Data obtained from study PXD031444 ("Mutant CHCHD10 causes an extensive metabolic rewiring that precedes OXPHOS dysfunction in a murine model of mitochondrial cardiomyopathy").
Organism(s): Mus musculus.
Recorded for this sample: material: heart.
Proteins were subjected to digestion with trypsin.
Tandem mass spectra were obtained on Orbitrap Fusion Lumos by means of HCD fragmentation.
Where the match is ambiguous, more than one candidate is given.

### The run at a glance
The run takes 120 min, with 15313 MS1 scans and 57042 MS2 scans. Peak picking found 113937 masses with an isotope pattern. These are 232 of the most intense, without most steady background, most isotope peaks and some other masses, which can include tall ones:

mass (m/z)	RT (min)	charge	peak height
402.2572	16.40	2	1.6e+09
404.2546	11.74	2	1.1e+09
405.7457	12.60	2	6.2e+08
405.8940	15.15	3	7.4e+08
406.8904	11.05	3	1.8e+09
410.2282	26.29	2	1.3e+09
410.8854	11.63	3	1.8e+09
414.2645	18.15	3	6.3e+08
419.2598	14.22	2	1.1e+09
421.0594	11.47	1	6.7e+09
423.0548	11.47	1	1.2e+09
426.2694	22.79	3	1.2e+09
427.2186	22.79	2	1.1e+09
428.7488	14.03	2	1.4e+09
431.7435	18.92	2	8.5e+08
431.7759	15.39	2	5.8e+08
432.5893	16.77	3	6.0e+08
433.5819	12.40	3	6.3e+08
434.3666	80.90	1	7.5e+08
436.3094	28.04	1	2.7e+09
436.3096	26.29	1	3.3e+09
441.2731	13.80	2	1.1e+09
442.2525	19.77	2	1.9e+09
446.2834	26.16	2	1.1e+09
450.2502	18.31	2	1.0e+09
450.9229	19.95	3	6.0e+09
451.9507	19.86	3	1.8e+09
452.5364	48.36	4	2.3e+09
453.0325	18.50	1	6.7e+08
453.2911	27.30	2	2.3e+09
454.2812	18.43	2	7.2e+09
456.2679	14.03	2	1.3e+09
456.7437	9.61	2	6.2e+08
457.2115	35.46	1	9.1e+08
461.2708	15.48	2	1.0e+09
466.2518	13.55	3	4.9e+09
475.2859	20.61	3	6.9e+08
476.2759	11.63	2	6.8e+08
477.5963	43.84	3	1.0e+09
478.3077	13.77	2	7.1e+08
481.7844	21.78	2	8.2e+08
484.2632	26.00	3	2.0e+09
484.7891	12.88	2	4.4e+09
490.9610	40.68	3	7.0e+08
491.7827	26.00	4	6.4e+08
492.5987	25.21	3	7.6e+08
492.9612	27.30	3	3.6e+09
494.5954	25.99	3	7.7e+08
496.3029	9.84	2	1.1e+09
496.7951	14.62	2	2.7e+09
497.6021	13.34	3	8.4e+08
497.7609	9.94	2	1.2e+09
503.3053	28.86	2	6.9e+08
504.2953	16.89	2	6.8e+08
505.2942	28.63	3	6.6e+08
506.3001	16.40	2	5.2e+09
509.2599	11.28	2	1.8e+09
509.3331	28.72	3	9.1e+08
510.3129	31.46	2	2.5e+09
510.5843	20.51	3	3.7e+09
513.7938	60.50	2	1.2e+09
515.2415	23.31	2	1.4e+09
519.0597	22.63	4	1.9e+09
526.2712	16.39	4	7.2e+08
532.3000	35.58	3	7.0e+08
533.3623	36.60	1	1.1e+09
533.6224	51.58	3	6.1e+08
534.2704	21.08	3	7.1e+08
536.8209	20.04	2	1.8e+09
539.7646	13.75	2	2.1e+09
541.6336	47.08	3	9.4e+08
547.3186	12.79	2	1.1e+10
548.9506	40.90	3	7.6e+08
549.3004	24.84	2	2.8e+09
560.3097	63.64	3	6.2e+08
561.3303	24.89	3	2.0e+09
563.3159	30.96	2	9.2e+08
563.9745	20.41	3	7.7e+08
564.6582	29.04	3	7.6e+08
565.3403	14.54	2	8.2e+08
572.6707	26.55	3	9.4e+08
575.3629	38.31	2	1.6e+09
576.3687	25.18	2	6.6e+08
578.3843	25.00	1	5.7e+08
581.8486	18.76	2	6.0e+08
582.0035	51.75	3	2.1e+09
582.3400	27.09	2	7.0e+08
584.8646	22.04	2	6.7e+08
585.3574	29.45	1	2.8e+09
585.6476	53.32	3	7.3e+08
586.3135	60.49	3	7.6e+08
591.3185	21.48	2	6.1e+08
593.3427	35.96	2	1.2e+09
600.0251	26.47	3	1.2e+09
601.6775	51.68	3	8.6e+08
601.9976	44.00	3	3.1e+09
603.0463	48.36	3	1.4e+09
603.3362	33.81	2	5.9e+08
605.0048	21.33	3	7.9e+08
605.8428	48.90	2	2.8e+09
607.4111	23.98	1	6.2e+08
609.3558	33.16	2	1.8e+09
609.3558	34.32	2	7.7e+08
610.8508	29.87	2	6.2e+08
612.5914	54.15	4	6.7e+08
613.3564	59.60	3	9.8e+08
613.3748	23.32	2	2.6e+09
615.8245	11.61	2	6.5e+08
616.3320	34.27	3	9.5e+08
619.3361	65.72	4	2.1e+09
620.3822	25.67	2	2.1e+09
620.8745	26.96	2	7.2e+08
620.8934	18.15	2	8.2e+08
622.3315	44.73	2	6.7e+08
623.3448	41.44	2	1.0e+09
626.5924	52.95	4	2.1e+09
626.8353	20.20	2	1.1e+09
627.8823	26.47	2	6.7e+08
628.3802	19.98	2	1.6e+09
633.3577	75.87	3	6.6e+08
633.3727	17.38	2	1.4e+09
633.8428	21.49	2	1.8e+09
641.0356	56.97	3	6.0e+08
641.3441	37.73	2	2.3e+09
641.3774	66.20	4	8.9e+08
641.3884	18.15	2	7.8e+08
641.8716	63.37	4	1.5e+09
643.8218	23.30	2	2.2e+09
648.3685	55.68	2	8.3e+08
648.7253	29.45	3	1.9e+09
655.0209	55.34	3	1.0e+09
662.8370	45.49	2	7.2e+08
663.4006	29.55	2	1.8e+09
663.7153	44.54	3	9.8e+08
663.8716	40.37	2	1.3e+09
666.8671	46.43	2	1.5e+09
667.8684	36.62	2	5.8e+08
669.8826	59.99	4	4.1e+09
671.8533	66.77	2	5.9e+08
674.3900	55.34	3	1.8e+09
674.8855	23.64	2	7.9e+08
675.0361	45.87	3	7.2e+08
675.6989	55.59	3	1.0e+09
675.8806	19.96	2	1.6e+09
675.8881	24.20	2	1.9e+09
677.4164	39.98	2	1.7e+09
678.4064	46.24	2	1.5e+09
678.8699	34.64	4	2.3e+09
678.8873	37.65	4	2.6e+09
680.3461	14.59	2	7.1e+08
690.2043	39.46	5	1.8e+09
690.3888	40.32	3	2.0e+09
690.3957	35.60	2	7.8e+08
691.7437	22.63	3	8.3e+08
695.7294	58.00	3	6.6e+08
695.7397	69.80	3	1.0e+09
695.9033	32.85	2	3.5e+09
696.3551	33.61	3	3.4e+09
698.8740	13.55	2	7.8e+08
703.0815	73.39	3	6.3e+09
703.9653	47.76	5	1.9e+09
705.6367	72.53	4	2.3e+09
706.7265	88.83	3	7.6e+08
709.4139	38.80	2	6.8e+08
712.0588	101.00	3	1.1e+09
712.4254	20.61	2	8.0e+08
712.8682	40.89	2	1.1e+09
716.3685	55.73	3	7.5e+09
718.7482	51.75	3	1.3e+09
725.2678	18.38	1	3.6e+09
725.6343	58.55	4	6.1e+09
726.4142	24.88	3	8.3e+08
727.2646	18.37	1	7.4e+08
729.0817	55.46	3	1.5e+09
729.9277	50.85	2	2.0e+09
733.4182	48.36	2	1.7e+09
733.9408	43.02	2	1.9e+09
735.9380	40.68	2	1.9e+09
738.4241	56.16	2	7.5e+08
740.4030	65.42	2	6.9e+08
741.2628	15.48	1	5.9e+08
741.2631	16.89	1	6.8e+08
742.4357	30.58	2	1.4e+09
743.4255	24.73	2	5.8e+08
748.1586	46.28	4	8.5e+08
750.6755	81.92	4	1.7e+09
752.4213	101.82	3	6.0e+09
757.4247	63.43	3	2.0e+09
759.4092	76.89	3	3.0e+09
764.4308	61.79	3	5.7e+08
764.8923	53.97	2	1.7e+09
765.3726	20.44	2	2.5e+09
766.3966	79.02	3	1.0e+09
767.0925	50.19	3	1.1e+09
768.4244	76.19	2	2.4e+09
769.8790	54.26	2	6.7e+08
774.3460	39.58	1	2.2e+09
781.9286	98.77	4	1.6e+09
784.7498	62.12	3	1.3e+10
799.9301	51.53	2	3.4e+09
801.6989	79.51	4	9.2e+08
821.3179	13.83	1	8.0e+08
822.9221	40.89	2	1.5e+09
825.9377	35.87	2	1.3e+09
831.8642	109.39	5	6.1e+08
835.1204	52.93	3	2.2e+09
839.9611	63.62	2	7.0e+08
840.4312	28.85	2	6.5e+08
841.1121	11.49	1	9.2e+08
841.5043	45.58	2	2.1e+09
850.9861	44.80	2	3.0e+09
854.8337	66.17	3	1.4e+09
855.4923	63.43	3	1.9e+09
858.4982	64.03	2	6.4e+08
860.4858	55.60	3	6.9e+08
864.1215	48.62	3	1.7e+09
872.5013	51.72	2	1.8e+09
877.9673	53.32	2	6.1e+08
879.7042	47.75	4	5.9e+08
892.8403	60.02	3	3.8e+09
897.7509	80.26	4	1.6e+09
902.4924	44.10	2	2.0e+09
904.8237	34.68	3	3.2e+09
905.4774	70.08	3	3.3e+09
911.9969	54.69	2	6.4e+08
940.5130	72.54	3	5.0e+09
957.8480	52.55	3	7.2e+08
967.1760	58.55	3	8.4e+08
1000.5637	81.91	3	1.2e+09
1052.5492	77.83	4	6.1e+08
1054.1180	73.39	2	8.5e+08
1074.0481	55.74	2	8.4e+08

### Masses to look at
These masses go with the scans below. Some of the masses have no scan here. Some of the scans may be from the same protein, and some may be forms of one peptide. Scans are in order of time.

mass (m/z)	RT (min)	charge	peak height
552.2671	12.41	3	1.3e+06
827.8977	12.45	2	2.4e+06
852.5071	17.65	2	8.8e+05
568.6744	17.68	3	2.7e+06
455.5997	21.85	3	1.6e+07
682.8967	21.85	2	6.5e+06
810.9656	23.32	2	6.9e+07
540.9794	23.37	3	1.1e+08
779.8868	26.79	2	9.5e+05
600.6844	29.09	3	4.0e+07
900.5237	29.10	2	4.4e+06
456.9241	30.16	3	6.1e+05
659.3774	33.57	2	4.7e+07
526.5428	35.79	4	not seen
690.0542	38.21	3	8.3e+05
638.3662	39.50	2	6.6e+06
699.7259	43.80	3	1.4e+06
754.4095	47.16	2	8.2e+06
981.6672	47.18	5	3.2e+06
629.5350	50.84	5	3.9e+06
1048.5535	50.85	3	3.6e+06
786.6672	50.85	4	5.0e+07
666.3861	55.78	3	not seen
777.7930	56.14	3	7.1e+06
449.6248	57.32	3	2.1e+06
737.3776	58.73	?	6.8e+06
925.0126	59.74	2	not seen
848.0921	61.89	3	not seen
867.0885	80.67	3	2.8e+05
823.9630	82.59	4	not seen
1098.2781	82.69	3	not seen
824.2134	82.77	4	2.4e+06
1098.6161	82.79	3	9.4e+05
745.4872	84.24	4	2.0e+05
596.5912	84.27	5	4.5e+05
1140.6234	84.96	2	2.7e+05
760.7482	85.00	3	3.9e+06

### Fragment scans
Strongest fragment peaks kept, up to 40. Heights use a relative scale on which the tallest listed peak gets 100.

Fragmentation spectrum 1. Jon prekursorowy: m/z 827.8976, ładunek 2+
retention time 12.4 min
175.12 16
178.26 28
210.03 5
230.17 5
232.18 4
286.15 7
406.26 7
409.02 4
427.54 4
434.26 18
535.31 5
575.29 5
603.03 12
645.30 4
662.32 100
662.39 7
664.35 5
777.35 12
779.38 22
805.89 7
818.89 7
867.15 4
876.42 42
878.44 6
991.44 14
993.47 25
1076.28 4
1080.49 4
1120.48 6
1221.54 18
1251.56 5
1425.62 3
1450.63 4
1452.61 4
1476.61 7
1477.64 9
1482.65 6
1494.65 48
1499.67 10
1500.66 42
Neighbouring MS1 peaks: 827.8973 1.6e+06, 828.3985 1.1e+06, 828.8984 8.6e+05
Plausible peptides:
* [+304.2071]-ETEDVDSGGGTQR [firm]
Assignments: y(7) (662.32), y(9) (876.42), b(6) (993.47), b(4) (779.38), y(12) (1221.54), b(1) (434.26), y(1) (175.12), y(10) (991.44), y(8) (777.35), y(2)-NH3 (286.15), a(1) (406.26), p-H2O 2+ (818.89), y(11) (1120.48), b(5) (878.44), y(6) (575.29), b(3) (664.35), b(10) (1251.56), b(2) (535.31), y(7)-NH3 (645.30), b(7) (1080.49)

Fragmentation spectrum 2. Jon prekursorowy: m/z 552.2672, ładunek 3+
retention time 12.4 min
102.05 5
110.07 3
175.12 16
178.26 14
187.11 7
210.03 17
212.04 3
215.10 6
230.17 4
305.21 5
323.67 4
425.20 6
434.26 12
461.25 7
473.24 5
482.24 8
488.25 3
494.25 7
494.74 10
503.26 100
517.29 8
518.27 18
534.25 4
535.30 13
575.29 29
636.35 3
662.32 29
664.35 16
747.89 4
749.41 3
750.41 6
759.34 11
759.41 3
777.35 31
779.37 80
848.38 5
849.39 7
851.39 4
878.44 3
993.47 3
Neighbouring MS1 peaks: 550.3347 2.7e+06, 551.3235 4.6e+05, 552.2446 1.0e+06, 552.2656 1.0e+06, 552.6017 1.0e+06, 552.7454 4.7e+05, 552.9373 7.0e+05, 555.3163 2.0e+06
Same neutral mass as scan 1, at another charge and at about the same time. Shared peaks include that scan's b(3), b(4), b(5), b(6), y(1), y(6), y(7) and y(8).
Plausible peptides:
* [+304.2071]-ETEDVDSGGGTQR [firm]
Assignments: b(4) (779.37), y(8) (777.35), y(7) (662.32), y(6) (575.29), y(5) (518.27), y(1) (175.12), b(3) (664.35), b(2) (535.30), b(1) (434.26), y(8)-H2O (759.34), b(2)-H2O (517.29), internal DV-CO (187.11), y(4) (461.25), internal DV (215.10), immonium E (102.05), cleaved tag (305.21), b(5) (878.44), b(6) (993.47), a(3) (636.35)

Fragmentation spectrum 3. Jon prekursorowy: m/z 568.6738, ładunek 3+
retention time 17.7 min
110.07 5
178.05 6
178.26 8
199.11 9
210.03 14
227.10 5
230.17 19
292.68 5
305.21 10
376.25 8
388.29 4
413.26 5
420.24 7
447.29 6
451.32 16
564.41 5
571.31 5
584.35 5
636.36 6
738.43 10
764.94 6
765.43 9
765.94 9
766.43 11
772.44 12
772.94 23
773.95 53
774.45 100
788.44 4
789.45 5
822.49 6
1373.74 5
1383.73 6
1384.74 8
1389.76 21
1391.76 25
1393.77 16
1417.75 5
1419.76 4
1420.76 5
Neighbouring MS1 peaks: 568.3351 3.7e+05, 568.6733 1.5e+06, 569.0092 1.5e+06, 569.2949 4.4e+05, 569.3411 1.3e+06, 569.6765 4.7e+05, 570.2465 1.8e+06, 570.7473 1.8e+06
Plausible peptides:
* [+304.2071]-AAHAAREELK[+304.2071] [good]
Assignments: y(1) (451.32), cleaved tag (305.21), b(1) (376.25), b(2) (447.29), y(4) (822.49), y(2) (564.41), immonium H (110.07), b(3) 2+ (292.68), b(3) (584.35)

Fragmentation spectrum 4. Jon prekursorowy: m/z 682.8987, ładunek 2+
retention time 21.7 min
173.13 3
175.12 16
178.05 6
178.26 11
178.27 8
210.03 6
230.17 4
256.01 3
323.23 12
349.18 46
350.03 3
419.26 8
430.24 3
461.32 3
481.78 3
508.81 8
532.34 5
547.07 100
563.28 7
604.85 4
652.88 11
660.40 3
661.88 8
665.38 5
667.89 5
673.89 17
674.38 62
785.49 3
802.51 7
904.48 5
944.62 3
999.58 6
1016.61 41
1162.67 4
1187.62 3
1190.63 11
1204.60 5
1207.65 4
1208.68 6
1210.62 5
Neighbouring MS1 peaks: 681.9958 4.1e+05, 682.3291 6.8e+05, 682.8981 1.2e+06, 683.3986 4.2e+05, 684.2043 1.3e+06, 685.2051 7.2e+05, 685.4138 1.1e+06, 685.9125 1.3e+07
Plausible peptides:
* [+304.2071]-RLVEVDSSR [good]
Assignments: p-NH3 2+ (674.38), y(3) (349.18), b(6) (1016.61), p-H2O 2+ (673.89), y(1) (175.12), b(6) 2+ (508.81), y(5) (563.28), b(4) (802.51), b(6)-NH3 (999.58), y(8) (904.48), b(4)-NH3 (785.49), b(1) (461.32)

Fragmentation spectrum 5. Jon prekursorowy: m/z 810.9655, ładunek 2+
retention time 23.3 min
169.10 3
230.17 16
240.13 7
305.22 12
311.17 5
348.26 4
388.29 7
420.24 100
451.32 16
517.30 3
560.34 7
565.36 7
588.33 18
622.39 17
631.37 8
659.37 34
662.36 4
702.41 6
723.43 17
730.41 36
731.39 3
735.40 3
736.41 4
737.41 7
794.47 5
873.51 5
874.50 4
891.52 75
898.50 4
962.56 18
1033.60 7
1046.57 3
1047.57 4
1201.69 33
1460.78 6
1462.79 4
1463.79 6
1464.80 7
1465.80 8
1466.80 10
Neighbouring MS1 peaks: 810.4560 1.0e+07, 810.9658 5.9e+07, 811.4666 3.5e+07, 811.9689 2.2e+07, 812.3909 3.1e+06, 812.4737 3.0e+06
Plausible peptides:
* [+304.2071]-DPAAAPATGNK[+304.2071] [firm]
Assignments: b(1) (420.24), y(6) (891.52), b(5) (730.41), b(4) (659.37), y(10) (1201.69), y(7) (962.56), b(3) (588.33), y(3) (622.39), y(4) (723.43), y(1) (451.32), cleaved tag (305.22), a(4) (631.37), y(8) (1033.60), a(3) (560.34), internal PAA (240.13), y(2) (565.36), a(5) (702.41), internal PAAA (311.17), y(6)-H2O (873.51), y(5) (794.47), b(7) (898.50), y(6)-NH3 (874.50), internal PA (169.10), b(2) (517.30)

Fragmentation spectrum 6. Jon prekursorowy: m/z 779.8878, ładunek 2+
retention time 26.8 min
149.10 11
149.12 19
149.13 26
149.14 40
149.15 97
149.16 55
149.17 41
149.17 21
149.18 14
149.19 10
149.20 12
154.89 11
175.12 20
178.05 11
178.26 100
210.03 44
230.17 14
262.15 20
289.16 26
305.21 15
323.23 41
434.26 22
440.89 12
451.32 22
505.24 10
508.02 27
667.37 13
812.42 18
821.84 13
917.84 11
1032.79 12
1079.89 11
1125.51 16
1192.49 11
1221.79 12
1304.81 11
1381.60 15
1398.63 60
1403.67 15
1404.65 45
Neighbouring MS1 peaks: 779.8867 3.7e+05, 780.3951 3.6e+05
Plausible peptides:
* [+304.2071]-EYSQLENESR [fair]
Assignments: b(1) (434.26), y(2) (262.15), y(1) (175.12), b(4) (812.42), y(9) (1125.51), cleaved tag (305.21), y(4) (505.24)

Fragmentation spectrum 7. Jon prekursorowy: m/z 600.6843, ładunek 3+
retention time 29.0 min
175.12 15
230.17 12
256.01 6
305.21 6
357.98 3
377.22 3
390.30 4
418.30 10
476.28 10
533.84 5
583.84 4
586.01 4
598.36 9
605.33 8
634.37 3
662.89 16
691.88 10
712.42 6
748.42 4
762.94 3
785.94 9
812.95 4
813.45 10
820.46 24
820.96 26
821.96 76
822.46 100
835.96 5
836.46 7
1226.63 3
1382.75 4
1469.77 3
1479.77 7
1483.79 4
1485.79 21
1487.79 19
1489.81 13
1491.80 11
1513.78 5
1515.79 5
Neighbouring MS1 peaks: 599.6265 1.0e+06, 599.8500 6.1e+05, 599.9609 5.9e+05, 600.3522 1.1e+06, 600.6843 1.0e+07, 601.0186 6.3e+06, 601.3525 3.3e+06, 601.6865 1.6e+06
Plausible peptides:
* [+304.2071]-ISEK[+304.2071]EEVTTR [firm]
Assignments: b(6) 2+ (662.89), y(1) (175.12), b(1) (418.30), y(4) (476.28), y(9) 2+ (691.88), b(5) 2+ (598.36), y(5) (605.33), b(7) 2+ (712.42), cleaved tag (305.21), b(4) 2+ (533.84), y(7) 2+ (583.84), y(9) (1382.75), a(1) (390.30), y(3) (377.22), b(8) 2+ (762.94), b(3) (634.37)

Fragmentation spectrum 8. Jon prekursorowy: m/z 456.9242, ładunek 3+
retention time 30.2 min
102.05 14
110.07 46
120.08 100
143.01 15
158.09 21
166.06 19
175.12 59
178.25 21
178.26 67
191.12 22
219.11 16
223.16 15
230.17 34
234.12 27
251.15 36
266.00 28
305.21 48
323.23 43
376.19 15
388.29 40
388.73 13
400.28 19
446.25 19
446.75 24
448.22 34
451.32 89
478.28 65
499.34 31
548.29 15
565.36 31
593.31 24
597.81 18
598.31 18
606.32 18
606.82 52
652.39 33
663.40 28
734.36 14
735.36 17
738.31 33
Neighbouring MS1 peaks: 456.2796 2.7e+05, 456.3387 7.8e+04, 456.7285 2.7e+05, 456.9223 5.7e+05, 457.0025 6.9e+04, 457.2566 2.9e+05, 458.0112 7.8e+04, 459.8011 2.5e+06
Plausible peptides:
* [+304.2071]-VRTDDFGVR [firm]
Assignments: immonium F (120.08), y(4) (478.28), y(1) (175.12), cleaved tag (305.21), y(5) (593.31), y(1)-NH3 (158.09), b(5) 2+ (446.25), b(7) 2+ (548.29), b(4) 2+ (388.73)

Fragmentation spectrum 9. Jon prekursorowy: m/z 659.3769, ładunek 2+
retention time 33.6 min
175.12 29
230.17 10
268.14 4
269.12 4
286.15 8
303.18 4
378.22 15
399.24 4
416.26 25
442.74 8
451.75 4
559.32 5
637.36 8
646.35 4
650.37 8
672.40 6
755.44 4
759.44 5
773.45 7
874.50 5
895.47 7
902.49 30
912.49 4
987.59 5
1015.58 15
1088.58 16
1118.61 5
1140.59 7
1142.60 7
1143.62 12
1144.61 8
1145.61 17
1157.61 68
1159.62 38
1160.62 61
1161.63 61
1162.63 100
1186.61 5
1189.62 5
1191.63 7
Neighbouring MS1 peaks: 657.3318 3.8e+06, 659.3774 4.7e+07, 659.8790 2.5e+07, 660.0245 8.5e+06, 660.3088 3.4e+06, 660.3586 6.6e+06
Plausible peptides:
* [+304.2071]-TH[+15.9949]LTELQR [good]
Assignments: b(5) (902.49), y(1) (175.12), y(3) (416.26), b(4)-H2O 2+ (378.22), b(6) (1015.58), b(5)-H2O 2+ (442.74), p-H2O 2+ (650.37), y(2)-NH3 (286.15), b(4) (773.45), y(7)-NH3 (895.47), b(3) (672.40), a(5) (874.50), b(2) (559.32), y(6) (759.44), y(7) (912.49), y(2) (303.18), b(4)-H2O (755.44), y(5) (646.35), y(3)-NH3 (399.24), b(5) 2+ (451.75)

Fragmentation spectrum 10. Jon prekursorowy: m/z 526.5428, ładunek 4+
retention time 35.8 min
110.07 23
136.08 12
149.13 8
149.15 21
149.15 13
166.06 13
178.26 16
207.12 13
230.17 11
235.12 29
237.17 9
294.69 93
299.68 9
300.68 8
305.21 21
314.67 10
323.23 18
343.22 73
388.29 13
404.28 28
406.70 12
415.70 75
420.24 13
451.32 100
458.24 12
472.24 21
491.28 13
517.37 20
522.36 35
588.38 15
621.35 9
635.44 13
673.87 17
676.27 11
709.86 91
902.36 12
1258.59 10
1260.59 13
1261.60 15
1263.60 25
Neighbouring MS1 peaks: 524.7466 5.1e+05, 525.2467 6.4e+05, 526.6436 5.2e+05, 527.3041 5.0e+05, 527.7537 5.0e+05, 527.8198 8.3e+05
Plausible peptides:
* [+304.2071]-VIPENGPAAQDPHK[+304.2071] with a sodium ion in place of a proton (+21.982 Da); the site is not settled [tentative]
Assignments: y(1) (451.32), y(2) 2+ (294.69), y(3) 2+ (343.22), b(1) (404.28), immonium H (110.07), cleaved tag (305.21), b(2) (517.37), y(2) (588.38)

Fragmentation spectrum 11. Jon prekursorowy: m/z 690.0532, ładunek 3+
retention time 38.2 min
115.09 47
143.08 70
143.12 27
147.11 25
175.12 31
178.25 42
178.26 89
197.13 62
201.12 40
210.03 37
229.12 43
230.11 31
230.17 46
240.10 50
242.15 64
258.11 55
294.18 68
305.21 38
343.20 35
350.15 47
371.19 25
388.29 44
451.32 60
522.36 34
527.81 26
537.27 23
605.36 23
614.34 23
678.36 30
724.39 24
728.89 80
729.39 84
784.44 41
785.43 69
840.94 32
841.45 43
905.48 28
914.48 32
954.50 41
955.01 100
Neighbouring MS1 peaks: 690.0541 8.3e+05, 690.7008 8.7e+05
Plausible peptides:
* [+304.2071]-AASAPPTDRLPPASSLGR [tentative]
Assignments: y(8) (784.44), cleaved tag (305.21), y(1) (175.12), b(4) (605.36)

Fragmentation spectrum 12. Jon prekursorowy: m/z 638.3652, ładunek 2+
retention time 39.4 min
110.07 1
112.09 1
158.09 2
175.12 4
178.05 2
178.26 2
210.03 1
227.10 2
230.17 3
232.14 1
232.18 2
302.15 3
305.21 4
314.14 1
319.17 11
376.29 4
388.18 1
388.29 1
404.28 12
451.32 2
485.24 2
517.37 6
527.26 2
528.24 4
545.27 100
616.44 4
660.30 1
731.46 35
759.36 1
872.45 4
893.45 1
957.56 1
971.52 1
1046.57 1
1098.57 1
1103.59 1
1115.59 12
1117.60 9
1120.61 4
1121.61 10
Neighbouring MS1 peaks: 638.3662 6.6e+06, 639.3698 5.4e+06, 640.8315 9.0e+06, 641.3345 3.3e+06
Plausible peptides:
* [+304.2071]-VLVDPESGR [firm]
Assignments: y(5) (545.27), b(4) (731.46), b(1) (404.28), y(3) (319.17), b(2) (517.37), a(1) (376.29), y(1) (175.12), b(3) (616.44), y(5)-NH3 (528.24), y(8) (872.45), cleaved tag (305.21), y(3)-NH3 (302.15), y(1)-NH3 (158.09), y(5)-H2O (527.26), internal PE (227.10), b(6) (957.56), internal PES (314.14), y(2) (232.14), immonium R-NH3 (112.09), y(6) (660.30), y(7) (759.36)

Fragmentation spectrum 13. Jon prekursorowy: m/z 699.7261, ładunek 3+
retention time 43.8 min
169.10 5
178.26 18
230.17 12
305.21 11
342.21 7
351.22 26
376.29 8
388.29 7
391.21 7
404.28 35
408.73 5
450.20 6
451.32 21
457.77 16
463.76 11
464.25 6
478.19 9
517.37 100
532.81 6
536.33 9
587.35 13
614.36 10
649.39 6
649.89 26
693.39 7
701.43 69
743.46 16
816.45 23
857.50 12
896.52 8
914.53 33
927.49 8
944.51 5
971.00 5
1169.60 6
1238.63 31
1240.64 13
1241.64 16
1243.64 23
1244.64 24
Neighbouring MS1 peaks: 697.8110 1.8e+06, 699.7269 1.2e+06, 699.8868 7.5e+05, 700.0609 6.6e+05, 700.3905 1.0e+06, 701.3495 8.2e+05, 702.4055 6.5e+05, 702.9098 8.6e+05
Plausible peptides:
* [+304.2071]-VIPENGPAAQDPH[+15.9949]K[+304.2071] [tentative]
* [+304.2071]-VIPENGPAAQDP[+15.9949]HK[+304.2071] [speculative]
Same sequence; the site is what is uncertain.
Assignments for the first candidate: b(2) (517.37), y(3) (701.43), b(1) (404.28), b(6) (914.53), y(3) 2+ (351.22), y(4) (816.45), y(1) (451.32), b(4) (743.46), y(2)-NH3 (587.35), b(5) (857.50), cleaved tag (305.21), y(5)-H2O 2+ (463.76), b(6)-H2O (896.52), a(1) (376.29), y(5)-NH3 (927.49), y(5)-NH3 2+ (464.25), y(4) 2+ (408.73), internal PA (169.10), y(5) (944.51)

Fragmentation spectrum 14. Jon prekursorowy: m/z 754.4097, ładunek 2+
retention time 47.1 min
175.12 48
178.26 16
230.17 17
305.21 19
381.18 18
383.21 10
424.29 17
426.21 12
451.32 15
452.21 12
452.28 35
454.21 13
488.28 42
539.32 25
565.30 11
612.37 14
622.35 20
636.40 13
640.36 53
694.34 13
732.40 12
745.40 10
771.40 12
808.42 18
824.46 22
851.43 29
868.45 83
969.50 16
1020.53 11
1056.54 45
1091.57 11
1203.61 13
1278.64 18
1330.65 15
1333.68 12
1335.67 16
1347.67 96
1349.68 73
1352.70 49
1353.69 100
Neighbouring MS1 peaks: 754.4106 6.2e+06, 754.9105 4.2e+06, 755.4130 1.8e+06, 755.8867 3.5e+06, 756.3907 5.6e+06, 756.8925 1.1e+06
Plausible peptides:
* [+304.2071]-FSTPPGEALER [firm]
Assignments: y(8) (868.45), b(3) (640.36), y(1) (175.12), y(10) (1056.54), y(4) (488.28), b(1) (452.28), y(8)-NH3 (851.43), b(2) (539.32), b(3)-H2O (622.35), cleaved tag (305.21), internal PPGE (381.18), a(1) (424.29), y(9) (969.50), a(3) (612.37), internal PPGEA (452.21), y(7) (771.40), internal PPGEAL (565.30), b(8) (1091.57), b(7) (1020.53), p-H2O 2+ (745.40)

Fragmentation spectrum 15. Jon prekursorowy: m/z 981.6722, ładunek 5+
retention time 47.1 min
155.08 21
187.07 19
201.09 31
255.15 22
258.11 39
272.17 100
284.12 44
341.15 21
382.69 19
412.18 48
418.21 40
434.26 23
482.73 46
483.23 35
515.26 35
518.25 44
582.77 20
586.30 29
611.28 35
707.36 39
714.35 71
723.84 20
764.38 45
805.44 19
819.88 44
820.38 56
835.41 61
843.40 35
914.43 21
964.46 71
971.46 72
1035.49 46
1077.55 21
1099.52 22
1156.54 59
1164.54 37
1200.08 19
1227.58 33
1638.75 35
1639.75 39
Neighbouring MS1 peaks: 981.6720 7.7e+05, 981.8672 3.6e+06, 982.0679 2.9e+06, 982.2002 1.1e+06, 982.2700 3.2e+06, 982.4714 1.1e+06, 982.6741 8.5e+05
Plausible peptides:
* [+304.2071]-RAASEEEC[+57.0215]LEDHEMEDGPTLK[+304.2071]PAFGMTQGYEGTLENPR as its M+1 isotope [tentative]
Assignments: y(2) (272.17), y(4) (515.26), y(2)-NH3 (255.15), b(7) (1077.55)

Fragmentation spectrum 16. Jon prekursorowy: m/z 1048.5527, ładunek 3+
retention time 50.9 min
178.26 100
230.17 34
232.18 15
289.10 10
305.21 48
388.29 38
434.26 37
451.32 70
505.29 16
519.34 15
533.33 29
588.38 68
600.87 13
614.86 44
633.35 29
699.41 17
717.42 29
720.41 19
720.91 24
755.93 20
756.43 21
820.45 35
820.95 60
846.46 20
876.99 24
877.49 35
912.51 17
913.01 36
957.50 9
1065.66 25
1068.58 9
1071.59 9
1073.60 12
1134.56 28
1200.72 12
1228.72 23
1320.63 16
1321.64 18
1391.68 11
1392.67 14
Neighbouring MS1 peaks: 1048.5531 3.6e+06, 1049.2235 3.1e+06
Plausible peptides:
* [+304.2071]-EAQK[+304.2071]YPNAELAWC[+57.0215]QEEHK[+304.2071] [firm]
Assignments: y(1) (451.32), y(2) (588.38), b(9) 2+ iso1 (820.95), cleaved tag (305.21), b(5) 2+ (614.86), b(1) (434.26), b(11) 2+ iso1 (913.01), b(9) 2+ (820.45), b(10) 2+ iso1 (877.49), b(3) (633.35), b(4) 2+ (533.33), y(3) (717.42), y(6) (1134.56), b(4) (1065.66), b(10) 2+ (876.99), b(7) 2+ iso1 (720.91), b(5) (1228.72), b(8) 2+ iso1 (756.43), b(8) 2+ (755.93), y(4) (846.46), b(7) 2+ (720.41), y(7) iso1 (1321.64), b(11) 2+ (912.51), y(3)-H2O (699.41), b(2) (505.29), y(7) (1320.63), a(5) (1200.72), y(8) (1391.68), internal C[+57.0215]Q (289.10), y(5)-NH3 (957.50)

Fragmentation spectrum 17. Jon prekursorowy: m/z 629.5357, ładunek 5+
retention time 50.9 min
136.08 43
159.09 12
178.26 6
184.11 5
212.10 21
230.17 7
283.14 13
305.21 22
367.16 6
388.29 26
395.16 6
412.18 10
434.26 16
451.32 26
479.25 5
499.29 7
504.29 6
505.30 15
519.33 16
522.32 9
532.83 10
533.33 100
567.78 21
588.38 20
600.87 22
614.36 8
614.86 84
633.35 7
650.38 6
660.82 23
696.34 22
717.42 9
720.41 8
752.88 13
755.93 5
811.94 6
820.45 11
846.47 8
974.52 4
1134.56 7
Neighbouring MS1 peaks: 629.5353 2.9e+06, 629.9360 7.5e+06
Same neutral mass as scan 16, in a different charge state and at about the same time. Shared peaks include scan 16's b(7) 2+, b(8) 2+, b(9) 2+, y(1), y(2), y(3), y(4) and y(6).
Plausible peptides:
* [+304.2071]-EAQK[+304.2071]YPNAELAWC[+57.0215]QEEHK[+304.2071] [firm]
Assignments: b(4) 2+ (533.33), b(5) 2+ (614.86), immonium Y (136.08), y(1) (451.32), y(7) 2+ (660.82), y(8) 2+ (696.34), cleaved tag (305.21), internal PN (212.10), y(6) 2+ (567.78), y(2) (588.38), b(1) (434.26), b(2) (505.30), internal PNA (283.14), y(9) 2+ (752.88), immonium W (159.09), b(9) 2+ (820.45), internal PNAE (412.18), y(3) (717.42), b(7) 2+ (720.41), y(4) (846.47), b(3) (633.35), y(6) (1134.56), b(9)-NH3 2+ (811.94), y(5)-NH3 2+ (479.25), b(8) 2+ (755.93), internal PN-CO (184.11), y(5) (974.52)

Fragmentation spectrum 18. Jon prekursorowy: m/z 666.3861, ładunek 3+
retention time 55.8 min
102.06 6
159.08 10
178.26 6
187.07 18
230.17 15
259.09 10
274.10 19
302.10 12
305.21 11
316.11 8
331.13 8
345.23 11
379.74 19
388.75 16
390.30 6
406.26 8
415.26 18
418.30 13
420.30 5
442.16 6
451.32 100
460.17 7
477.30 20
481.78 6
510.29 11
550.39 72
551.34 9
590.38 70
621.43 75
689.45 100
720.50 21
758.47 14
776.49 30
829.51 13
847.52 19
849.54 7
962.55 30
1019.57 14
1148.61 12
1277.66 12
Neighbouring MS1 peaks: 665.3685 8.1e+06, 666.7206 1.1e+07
Plausible peptides:
* [+304.2071]-TALVSADGEEVAVK[+304.2071] [firm]
Assignments: b(4) (689.45), y(1) (451.32), y(3) (621.43), y(2) (550.39), b(3) (590.38), b(7) (962.55), b(5) (776.49), y(4) (720.50), b(2) (477.30), internal SAD (274.10), b(6) (847.52), internal AD (187.07), b(5)-H2O (758.47), b(8) (1019.57), b(6)-H2O (829.51), internal DGE (302.10), b(10) (1277.66), b(9) (1148.61), cleaved tag (305.21), internal SA (159.08), internal EE (259.09), internal GEE (316.11), internal SADG (331.13), b(1) (406.26), y(5) (849.54), immonium E (102.06)

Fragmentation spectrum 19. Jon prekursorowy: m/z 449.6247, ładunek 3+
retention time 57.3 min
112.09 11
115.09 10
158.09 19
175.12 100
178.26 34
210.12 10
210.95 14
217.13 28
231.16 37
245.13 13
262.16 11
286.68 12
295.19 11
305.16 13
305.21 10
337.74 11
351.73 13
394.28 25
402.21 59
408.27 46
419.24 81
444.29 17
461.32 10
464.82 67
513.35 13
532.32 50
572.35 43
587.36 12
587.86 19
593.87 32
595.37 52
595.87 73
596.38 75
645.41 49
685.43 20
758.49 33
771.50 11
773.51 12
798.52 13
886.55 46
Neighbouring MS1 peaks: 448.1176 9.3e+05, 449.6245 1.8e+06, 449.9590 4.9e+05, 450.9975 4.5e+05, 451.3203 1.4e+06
Plausible peptides:
* [+304.2071]-RQILLPFR [firm]
Assignments: y(1) (175.12), y(3) (419.24), b(5) 2+ (464.82), y(3)-NH3 (402.21), y(4) (532.32), y(5) (645.41), y(7) (886.55), b(4) 2+ (408.27), b(2)-NH3 (572.35), b(1) 2+ (231.16), y(6) (758.49), internal PF-CO (217.13), b(3)-NH3 (685.43), y(1)-NH3 (158.09), internal PF (245.13), b(4)-NH3 (798.52), b(3) 2+ (351.73), b(6) 2+ (513.35), y(2)-NH3 (305.16), b(2)-NH3 2+ (286.68), b(2) 2+ (295.19), immonium R-NH3 (112.09), cleaved tag (305.21), b(1) (461.32), y(3) 2+ (210.12)

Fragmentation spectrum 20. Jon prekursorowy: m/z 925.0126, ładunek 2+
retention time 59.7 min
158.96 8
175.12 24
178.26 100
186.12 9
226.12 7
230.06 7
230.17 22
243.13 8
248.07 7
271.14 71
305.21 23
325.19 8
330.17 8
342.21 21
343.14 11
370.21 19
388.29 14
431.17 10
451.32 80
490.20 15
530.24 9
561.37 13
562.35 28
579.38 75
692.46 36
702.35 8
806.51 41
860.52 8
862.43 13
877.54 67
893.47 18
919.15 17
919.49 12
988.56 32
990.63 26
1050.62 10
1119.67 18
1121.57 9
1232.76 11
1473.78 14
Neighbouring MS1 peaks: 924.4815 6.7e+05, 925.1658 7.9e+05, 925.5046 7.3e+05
Plausible peptides:
* VGNVC[+57.0215]SLEIANIQK[+304.2071] [firm]
Assignments: y(1) (451.32), y(2) (579.38), b(3) (271.14), y(5) (877.54), y(4) (806.51), y(3) (692.46), y(2)-NH3 (562.35), y(6) (990.63), cleaved tag (305.21), a(4) (342.21), b(4) (370.21), y(7) (1119.67), internal C[+57.0215]SLE (490.20), y(2)-H2O (561.37), y(8) (1232.76), internal GNVC[+57.0215] (431.17), b(5) (530.24), internal SLE (330.17), internal LE (243.13), y(5)-NH3 (860.52), internal C[+57.0215]S (248.07), internal C[+57.0215]S-H2O (230.06)

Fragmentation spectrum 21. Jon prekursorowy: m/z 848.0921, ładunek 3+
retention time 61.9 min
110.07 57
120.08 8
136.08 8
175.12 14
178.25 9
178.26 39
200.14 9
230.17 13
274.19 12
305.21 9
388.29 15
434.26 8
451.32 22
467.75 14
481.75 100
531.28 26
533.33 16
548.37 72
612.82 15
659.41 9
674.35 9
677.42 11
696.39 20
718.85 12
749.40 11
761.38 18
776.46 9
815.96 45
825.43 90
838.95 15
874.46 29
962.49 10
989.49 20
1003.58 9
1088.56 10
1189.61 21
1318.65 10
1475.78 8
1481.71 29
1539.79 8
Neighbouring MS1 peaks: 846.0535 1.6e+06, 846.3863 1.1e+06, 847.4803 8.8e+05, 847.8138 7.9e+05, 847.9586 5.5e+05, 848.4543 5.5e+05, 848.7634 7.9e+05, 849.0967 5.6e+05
Plausible peptides:
* [+304.2071]-EVYEHVYETVDISSSPEVR [firm]
Assignments: b(5) 2+ (481.75), b(4) (825.43), immonium H (110.07), y(8) (874.46), y(13) (1481.71), b(6) 2+ (531.28), y(11) (1189.61), y(9) (989.49), b(3) (696.39), y(7) (761.38), b(2) (533.33), b(7) 2+ (612.82), y(1) (175.12), y(2) (274.19), b(9)-H2O 2+ (718.85), b(5) (962.49), y(10) (1088.56), y(12) (1318.65), cleaved tag (305.21), y(6) (674.35), b(1) (434.26), immonium Y (136.08)

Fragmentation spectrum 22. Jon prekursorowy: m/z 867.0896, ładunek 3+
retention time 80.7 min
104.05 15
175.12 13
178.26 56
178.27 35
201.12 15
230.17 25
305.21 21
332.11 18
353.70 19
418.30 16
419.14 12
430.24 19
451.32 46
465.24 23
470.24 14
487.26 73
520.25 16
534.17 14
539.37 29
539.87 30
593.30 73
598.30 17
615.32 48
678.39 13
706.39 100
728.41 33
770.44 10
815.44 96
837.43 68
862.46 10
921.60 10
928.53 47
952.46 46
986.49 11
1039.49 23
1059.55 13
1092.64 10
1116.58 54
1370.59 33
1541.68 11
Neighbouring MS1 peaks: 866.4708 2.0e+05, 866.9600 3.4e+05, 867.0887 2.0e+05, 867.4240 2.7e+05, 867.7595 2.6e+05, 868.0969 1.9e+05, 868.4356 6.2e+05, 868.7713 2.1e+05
Plausible peptides:
* [+304.2071]-C[+57.0215]QLMDSSEDLGMLSIQGPASR [firm]
Assignments: b(3) (706.39), y(8) (815.44), y(5) (487.26), b(2) (593.30), b(4) (837.43), y(11) (1116.58), y(6) (615.32), y(9) (928.53), b(5) (952.46), b(9) (1370.59), y(7) (728.41), b(1) (465.24), b(6) (1039.49), cleaved tag (305.21), y(4) (430.24), internal SED (332.11), y(6)-NH3 (598.30), immonium M (104.05), internal LS (201.12), y(5)-NH3 (470.24), a(3) (678.39), y(10) (1059.55), y(1) (175.12), internal DSSE (419.14)

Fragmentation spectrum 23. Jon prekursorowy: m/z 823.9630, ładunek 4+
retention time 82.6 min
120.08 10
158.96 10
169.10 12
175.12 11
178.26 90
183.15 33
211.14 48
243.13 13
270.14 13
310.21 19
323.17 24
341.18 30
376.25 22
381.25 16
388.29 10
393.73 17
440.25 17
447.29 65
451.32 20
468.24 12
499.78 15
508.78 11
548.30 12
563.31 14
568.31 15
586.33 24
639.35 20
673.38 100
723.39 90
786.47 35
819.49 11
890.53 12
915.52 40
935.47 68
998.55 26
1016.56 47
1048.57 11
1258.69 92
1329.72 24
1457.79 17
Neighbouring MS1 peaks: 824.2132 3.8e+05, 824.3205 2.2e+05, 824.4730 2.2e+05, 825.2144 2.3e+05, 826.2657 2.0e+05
Plausible peptides:
* [+304.2071]-AAPELETPLVAPATAVQAPLLPDHPATAAR [good]
Assignments: b(4) (673.38), y(12) (1258.69), y(7) (723.39), y(9) (935.47), b(2) (447.29), internal PL (211.14), b(7) (1016.56), b(6) (915.52), b(5) (786.47), internal PL-CO (183.15), internal APAT (341.18), b(7)-H2O (998.55), y(6) (586.33), y(13) (1329.72), b(1) (376.25), internal PLV (310.21), y(14) (1457.79), internal PATAV (440.25), internal PLVA (381.25), internal PATAVQ (568.31), internal PAT (270.14), internal EL (243.13), internal AP (169.10), y(9) 2+ (468.24), y(1) (175.12)

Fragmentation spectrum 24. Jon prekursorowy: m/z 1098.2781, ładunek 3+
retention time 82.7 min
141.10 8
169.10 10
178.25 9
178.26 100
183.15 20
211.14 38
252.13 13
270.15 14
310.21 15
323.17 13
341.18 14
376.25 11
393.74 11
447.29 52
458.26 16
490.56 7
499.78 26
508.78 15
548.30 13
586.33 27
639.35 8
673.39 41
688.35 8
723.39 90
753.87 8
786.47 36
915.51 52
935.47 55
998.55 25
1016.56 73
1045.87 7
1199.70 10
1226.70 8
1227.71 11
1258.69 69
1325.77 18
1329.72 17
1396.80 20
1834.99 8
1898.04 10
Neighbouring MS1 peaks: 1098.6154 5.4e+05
Same neutral mass as scan 23, in a different charge state and at about the same time. The peaks in common include that scan's b(5), b(6), b(7), y(6), y(7), y(9), y(12) and y(13).
Plausible peptides:
* [+304.2071]-AAPELETPLVAPATAVQAPLLPDHPATAAR [good]
Assignments: y(7) (723.39), b(7) (1016.56), y(12) (1258.69), y(9) (935.47), b(2) (447.29), b(6) (915.51), b(4) (673.39), internal PL (211.14), b(5) (786.47), y(6) (586.33), b(7)-H2O (998.55), internal PL-CO (183.15), b(11) (1396.80), b(10) (1325.77), y(13) (1329.72), internal PLV (310.21), internal PAT (270.15), internal APAT (341.18), internal PAT-H2O (252.13), b(1) (376.25), b(9) iso1 (1227.71), internal AP (169.10), b(9) (1226.70), internal AP-CO (141.10)

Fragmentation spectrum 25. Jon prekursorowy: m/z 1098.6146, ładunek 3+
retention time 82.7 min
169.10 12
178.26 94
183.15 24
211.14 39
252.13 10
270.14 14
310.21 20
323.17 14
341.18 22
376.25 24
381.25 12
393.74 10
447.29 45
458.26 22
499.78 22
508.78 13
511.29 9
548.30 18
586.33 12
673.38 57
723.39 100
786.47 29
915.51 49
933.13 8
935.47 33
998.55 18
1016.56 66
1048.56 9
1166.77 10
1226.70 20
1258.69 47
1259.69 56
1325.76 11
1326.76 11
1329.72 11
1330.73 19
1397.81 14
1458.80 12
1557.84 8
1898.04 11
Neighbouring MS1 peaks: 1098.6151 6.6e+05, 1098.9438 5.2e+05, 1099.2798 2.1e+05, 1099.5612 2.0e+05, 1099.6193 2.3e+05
Plausible peptides:
* [+304.2071]-AAPELETPLVAPATAVQAPLLPDHPATAAR as its M+1 isotope [fair]
* [+304.2071]-AAPELETPLVAPATAVQ[+0.9840]APLLPDHPATAAR [speculative]
The 1 Da shift has two readings: isotope or deamidation.
Assignments for the first candidate: y(7) (723.39), b(7) (1016.56), b(4) (673.38), y(12) iso1 (1259.69), b(6) (915.51), y(12) (1258.69), b(2) (447.29), internal PL (211.14), y(9) (935.47), b(5) (786.47), internal PL-CO (183.15), b(1) (376.25), internal APAT (341.18), internal PLV (310.21), b(9) (1226.70), y(13) iso1 (1330.73), b(7)-H2O (998.55), internal PAT (270.14), y(6) (586.33), internal PLVA (381.25), internal AP (169.10), b(10) iso1 (1326.76), y(13) (1329.72), b(10) (1325.76), internal PAT-H2O (252.13), y(10) (1048.56)

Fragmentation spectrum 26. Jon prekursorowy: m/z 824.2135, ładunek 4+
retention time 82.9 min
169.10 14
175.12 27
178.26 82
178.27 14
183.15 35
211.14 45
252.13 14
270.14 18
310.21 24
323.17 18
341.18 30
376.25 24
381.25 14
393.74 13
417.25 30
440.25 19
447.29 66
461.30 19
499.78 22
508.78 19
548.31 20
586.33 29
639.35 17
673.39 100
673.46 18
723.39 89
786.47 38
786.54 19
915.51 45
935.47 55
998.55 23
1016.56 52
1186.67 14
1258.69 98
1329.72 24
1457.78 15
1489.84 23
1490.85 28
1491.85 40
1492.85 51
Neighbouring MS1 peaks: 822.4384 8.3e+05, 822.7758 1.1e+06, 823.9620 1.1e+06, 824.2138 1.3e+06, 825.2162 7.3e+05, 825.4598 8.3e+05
Plausible peptides:
* [+304.2071]-AAPELETPLVAPATAVQAPLLPDHPATAAR as its M+1 isotope [good]
Assignments: b(4) (673.39), y(12) (1258.69), y(7) (723.39), b(2) (447.29), y(9) (935.47), b(7) (1016.56), internal PL (211.14), b(6) (915.51), b(5) (786.47), internal PL-CO (183.15), internal APAT (341.18), y(6) (586.33), y(1) (175.12), y(13) (1329.72), b(1) (376.25), internal PLV (310.21), b(7)-H2O (998.55), internal PATAV (440.25), internal PAT (270.14), y(14) (1457.78), internal PAT-H2O (252.13), internal AP (169.10), internal PLVA (381.25)

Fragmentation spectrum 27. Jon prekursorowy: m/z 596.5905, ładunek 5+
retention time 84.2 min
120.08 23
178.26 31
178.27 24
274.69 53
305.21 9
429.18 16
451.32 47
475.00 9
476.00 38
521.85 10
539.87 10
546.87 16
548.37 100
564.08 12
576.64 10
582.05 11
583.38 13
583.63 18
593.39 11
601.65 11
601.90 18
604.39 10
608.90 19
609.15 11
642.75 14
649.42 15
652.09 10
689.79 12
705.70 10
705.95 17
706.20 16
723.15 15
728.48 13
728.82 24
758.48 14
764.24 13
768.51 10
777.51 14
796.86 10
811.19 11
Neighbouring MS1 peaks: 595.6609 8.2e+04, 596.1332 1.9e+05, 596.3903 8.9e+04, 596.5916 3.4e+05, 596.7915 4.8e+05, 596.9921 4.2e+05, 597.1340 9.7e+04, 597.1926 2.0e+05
Plausible peptides:
* [+304.2071]-RQILLPFRK[+304.2071]PLIVFTPK[+304.2071] [good]
Assignments: y(2) (548.37), y(2) 2+ (274.69), y(1) (451.32), b(13) 3+ iso1 (728.82), immonium F (120.08), y(3) (649.42), b(14) 3+ (777.51), b(13) 3+ (728.48), b(15) 3+ (811.19), y(11) 3+ (652.09), cleaved tag (305.21)

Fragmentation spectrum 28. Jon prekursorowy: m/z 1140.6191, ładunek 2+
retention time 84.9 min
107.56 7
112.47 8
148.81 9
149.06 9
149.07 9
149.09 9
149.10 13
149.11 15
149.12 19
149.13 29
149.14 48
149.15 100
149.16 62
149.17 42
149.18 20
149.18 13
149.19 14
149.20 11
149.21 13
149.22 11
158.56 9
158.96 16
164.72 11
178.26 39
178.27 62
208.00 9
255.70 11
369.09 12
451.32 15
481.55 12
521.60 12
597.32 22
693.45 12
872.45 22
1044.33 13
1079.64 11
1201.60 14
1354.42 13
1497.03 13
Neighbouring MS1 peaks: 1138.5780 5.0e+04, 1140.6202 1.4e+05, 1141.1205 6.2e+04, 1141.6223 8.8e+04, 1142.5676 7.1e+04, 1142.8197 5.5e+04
Plausible peptides:
* [+304.2071]-EYFQSLETVGELEK[+304.2071] [good]
Assignments: b(2) (597.32), b(4) (872.45), y(1) (451.32), b(7) (1201.60), y(3) (693.45), y(7) (1079.64)

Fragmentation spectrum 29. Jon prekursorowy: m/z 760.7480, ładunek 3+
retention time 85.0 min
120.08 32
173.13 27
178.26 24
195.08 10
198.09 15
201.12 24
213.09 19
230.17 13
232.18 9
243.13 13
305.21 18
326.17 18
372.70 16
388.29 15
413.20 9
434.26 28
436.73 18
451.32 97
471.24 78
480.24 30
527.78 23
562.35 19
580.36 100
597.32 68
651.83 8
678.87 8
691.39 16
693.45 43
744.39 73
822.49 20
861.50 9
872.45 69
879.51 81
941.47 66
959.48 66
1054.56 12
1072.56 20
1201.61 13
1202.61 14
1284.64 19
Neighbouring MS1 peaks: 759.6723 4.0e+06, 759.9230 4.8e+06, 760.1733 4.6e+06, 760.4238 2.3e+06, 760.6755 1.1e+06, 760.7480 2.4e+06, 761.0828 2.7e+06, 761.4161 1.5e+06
Same neutral mass as scan 28, in a different charge state and at about the same time. Shared peaks include that scan's b(2), b(4), b(7), y(1) and y(3).
Plausible peptides:
* [+304.2071]-EYFQSLETVGELEK[+304.2071] [firm]
Assignments: y(2) (580.36), y(1) (451.32), y(5) (879.51), b(3) (744.39), b(4) (872.45), b(2) (597.32), b(5)-H2O (941.47), b(5) (959.48), y(3) (693.45), immonium F (120.08), b(1) (434.26), internal SL-CO (173.13), internal SL (201.12), y(4) (822.49), b(6) (1072.56), b(8)-H2O (1284.64), y(2)-H2O (562.35), cleaved tag (305.21), b(7) iso1 (1202.61), b(7) (1201.61), internal LE (243.13), b(6)-H2O (1054.56), y(5)-H2O (861.50)

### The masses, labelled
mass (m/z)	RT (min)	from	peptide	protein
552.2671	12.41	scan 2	[+304.2071]-ETEDVDSGGGTQR	Ttn
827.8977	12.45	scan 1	[+304.2071]-ETEDVDSGGGTQR	Ttn
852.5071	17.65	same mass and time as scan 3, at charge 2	[+304.2071]-AAHAAREELK[+304.2071]	Lmnb2
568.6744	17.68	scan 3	[+304.2071]-AAHAAREELK[+304.2071]	Lmnb2
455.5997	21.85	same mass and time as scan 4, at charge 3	[+304.2071]-RLVEVDSSR	Lmnb2
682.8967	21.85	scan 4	[+304.2071]-RLVEVDSSR	Lmnb2
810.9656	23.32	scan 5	[+304.2071]-DPAAAPATGNK[+304.2071]	Ogdh
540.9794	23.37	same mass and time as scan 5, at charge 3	[+304.2071]-DPAAAPATGNK[+304.2071]	Ogdh
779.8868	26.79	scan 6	[+304.2071]-EYSQLENESR (uncertain)	Ttn, if the peptide is right
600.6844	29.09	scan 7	[+304.2071]-ISEK[+304.2071]EEVTTR	Lmnb2
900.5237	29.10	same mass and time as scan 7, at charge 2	[+304.2071]-ISEK[+304.2071]EEVTTR	Lmnb2
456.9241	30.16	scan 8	[+304.2071]-VRTDDFGVR	Sardh
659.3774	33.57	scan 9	[+304.2071]-TH[+15.9949]LTELQR	Ogdh
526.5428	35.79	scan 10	[+304.2071]-VIPENGPAAQDPHK[+304.2071] with a sodium ion in place of a proton (+21.982 Da); the site is not settled (only a guess)	Ogdh, if the peptide is right
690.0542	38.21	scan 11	[+304.2071]-AASAPPTDRLPPASSLGR (uncertain)	Prob1, if the peptide is right
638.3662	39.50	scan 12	[+304.2071]-VLVDPESGR	Prob1
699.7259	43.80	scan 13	[+304.2071]-VIPENGPAAQDPH[+15.9949]K[+304.2071] (only a guess)	Ogdh, if the peptide is right
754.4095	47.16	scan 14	[+304.2071]-FSTPPGEALER	Ttn
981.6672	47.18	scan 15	[+304.2071]-RAASEEEC[+57.0215]LEDHEMEDGPTLK[+304.2071]PAFGMTQGYEGTLENPR as its M+1 isotope (uncertain)	Ttn, if the peptide is right
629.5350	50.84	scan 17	[+304.2071]-EAQK[+304.2071]YPNAELAWC[+57.0215]QEEHK[+304.2071]	Ogdh
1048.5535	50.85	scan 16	[+304.2071]-EAQK[+304.2071]YPNAELAWC[+57.0215]QEEHK[+304.2071]	Ogdh
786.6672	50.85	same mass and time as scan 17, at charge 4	[+304.2071]-EAQK[+304.2071]YPNAELAWC[+57.0215]QEEHK[+304.2071]	Ogdh
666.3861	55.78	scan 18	[+304.2071]-TALVSADGEEVAVK[+304.2071]	Lmnb2
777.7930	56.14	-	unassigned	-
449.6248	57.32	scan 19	[+304.2071]-RQILLPFR	Ogdh
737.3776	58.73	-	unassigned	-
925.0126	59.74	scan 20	VGNVC[+57.0215]SLEIANIQK[+304.2071]	Ttn (or a close relative)
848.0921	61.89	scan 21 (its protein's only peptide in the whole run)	[+304.2071]-EVYEHVYETVDISSSPEVR	Lin7c (rests on one peptide)
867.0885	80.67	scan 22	[+304.2071]-C[+57.0215]QLMDSSEDLGMLSIQGPASR	Sardh
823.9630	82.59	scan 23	[+304.2071]-AAPELETPLVAPATAVQAPLLPDHPATAAR	Prob1
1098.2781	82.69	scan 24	[+304.2071]-AAPELETPLVAPATAVQAPLLPDHPATAAR	Prob1
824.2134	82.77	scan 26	[+304.2071]-AAPELETPLVAPATAVQAPLLPDHPATAAR as its M+1 isotope	Prob1
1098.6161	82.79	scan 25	[+304.2071]-AAPELETPLVAPATAVQAPLLPDHPATAAR as its M+1 isotope (uncertain)	Prob1
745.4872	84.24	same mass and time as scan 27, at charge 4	[+304.2071]-RQILLPFRK[+304.2071]PLIVFTPK[+304.2071]	Ogdh
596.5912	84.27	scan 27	[+304.2071]-RQILLPFRK[+304.2071]PLIVFTPK[+304.2071]	Ogdh
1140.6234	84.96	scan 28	[+304.2071]-EYFQSLETVGELEK[+304.2071]	Ttn
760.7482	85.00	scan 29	[+304.2071]-EYFQSLETVGELEK[+304.2071]	Ttn

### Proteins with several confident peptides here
- Scans 1, 2, 14, 20, 28 and 29: 4 peptides of Isoform 3 of Titin (Ttn, A2ASS6-3). These scans cover residues 3851-3863, 4263-4276, 4977-4987 and 5138-5151 of its 5508 residues. 1 of the peptides could also come from a close relative. Scans 6 and 15 may belong here too.
- Scans 3, 4, 7 and 18: 4 peptides of Lamin-B2 (Lmnb2, P21619). These scans cover residues 56-65, 218-226, 277-286 and 538-551 of its 596 residues.
- Scans 5, 9, 16, 17, 19 and 27: 5 peptides of 2-oxoglutarate dehydrogenase complex component E1 (Ogdh, Q60597). These scans cover residues 844-860, 944-961, 989-999 and 1001-1008 of its 1023 residues. Scans 10 and 13 may belong here too.
- Scans 8 and 22: 2 peptides of Sarcosine dehydrogenase, mitochondrial (Sardh, Q99LB7). These scans cover residues 243-251 and 672-692 of its 919 residues.
- Scans 12, 23, 24, 25 and 26: 2 peptides of Proline rich basic protein 1 (Prob1, A0A087WR45). These scans cover residues 809-838 and 874-882 of its 1010 residues. Scan 11 may belong here too.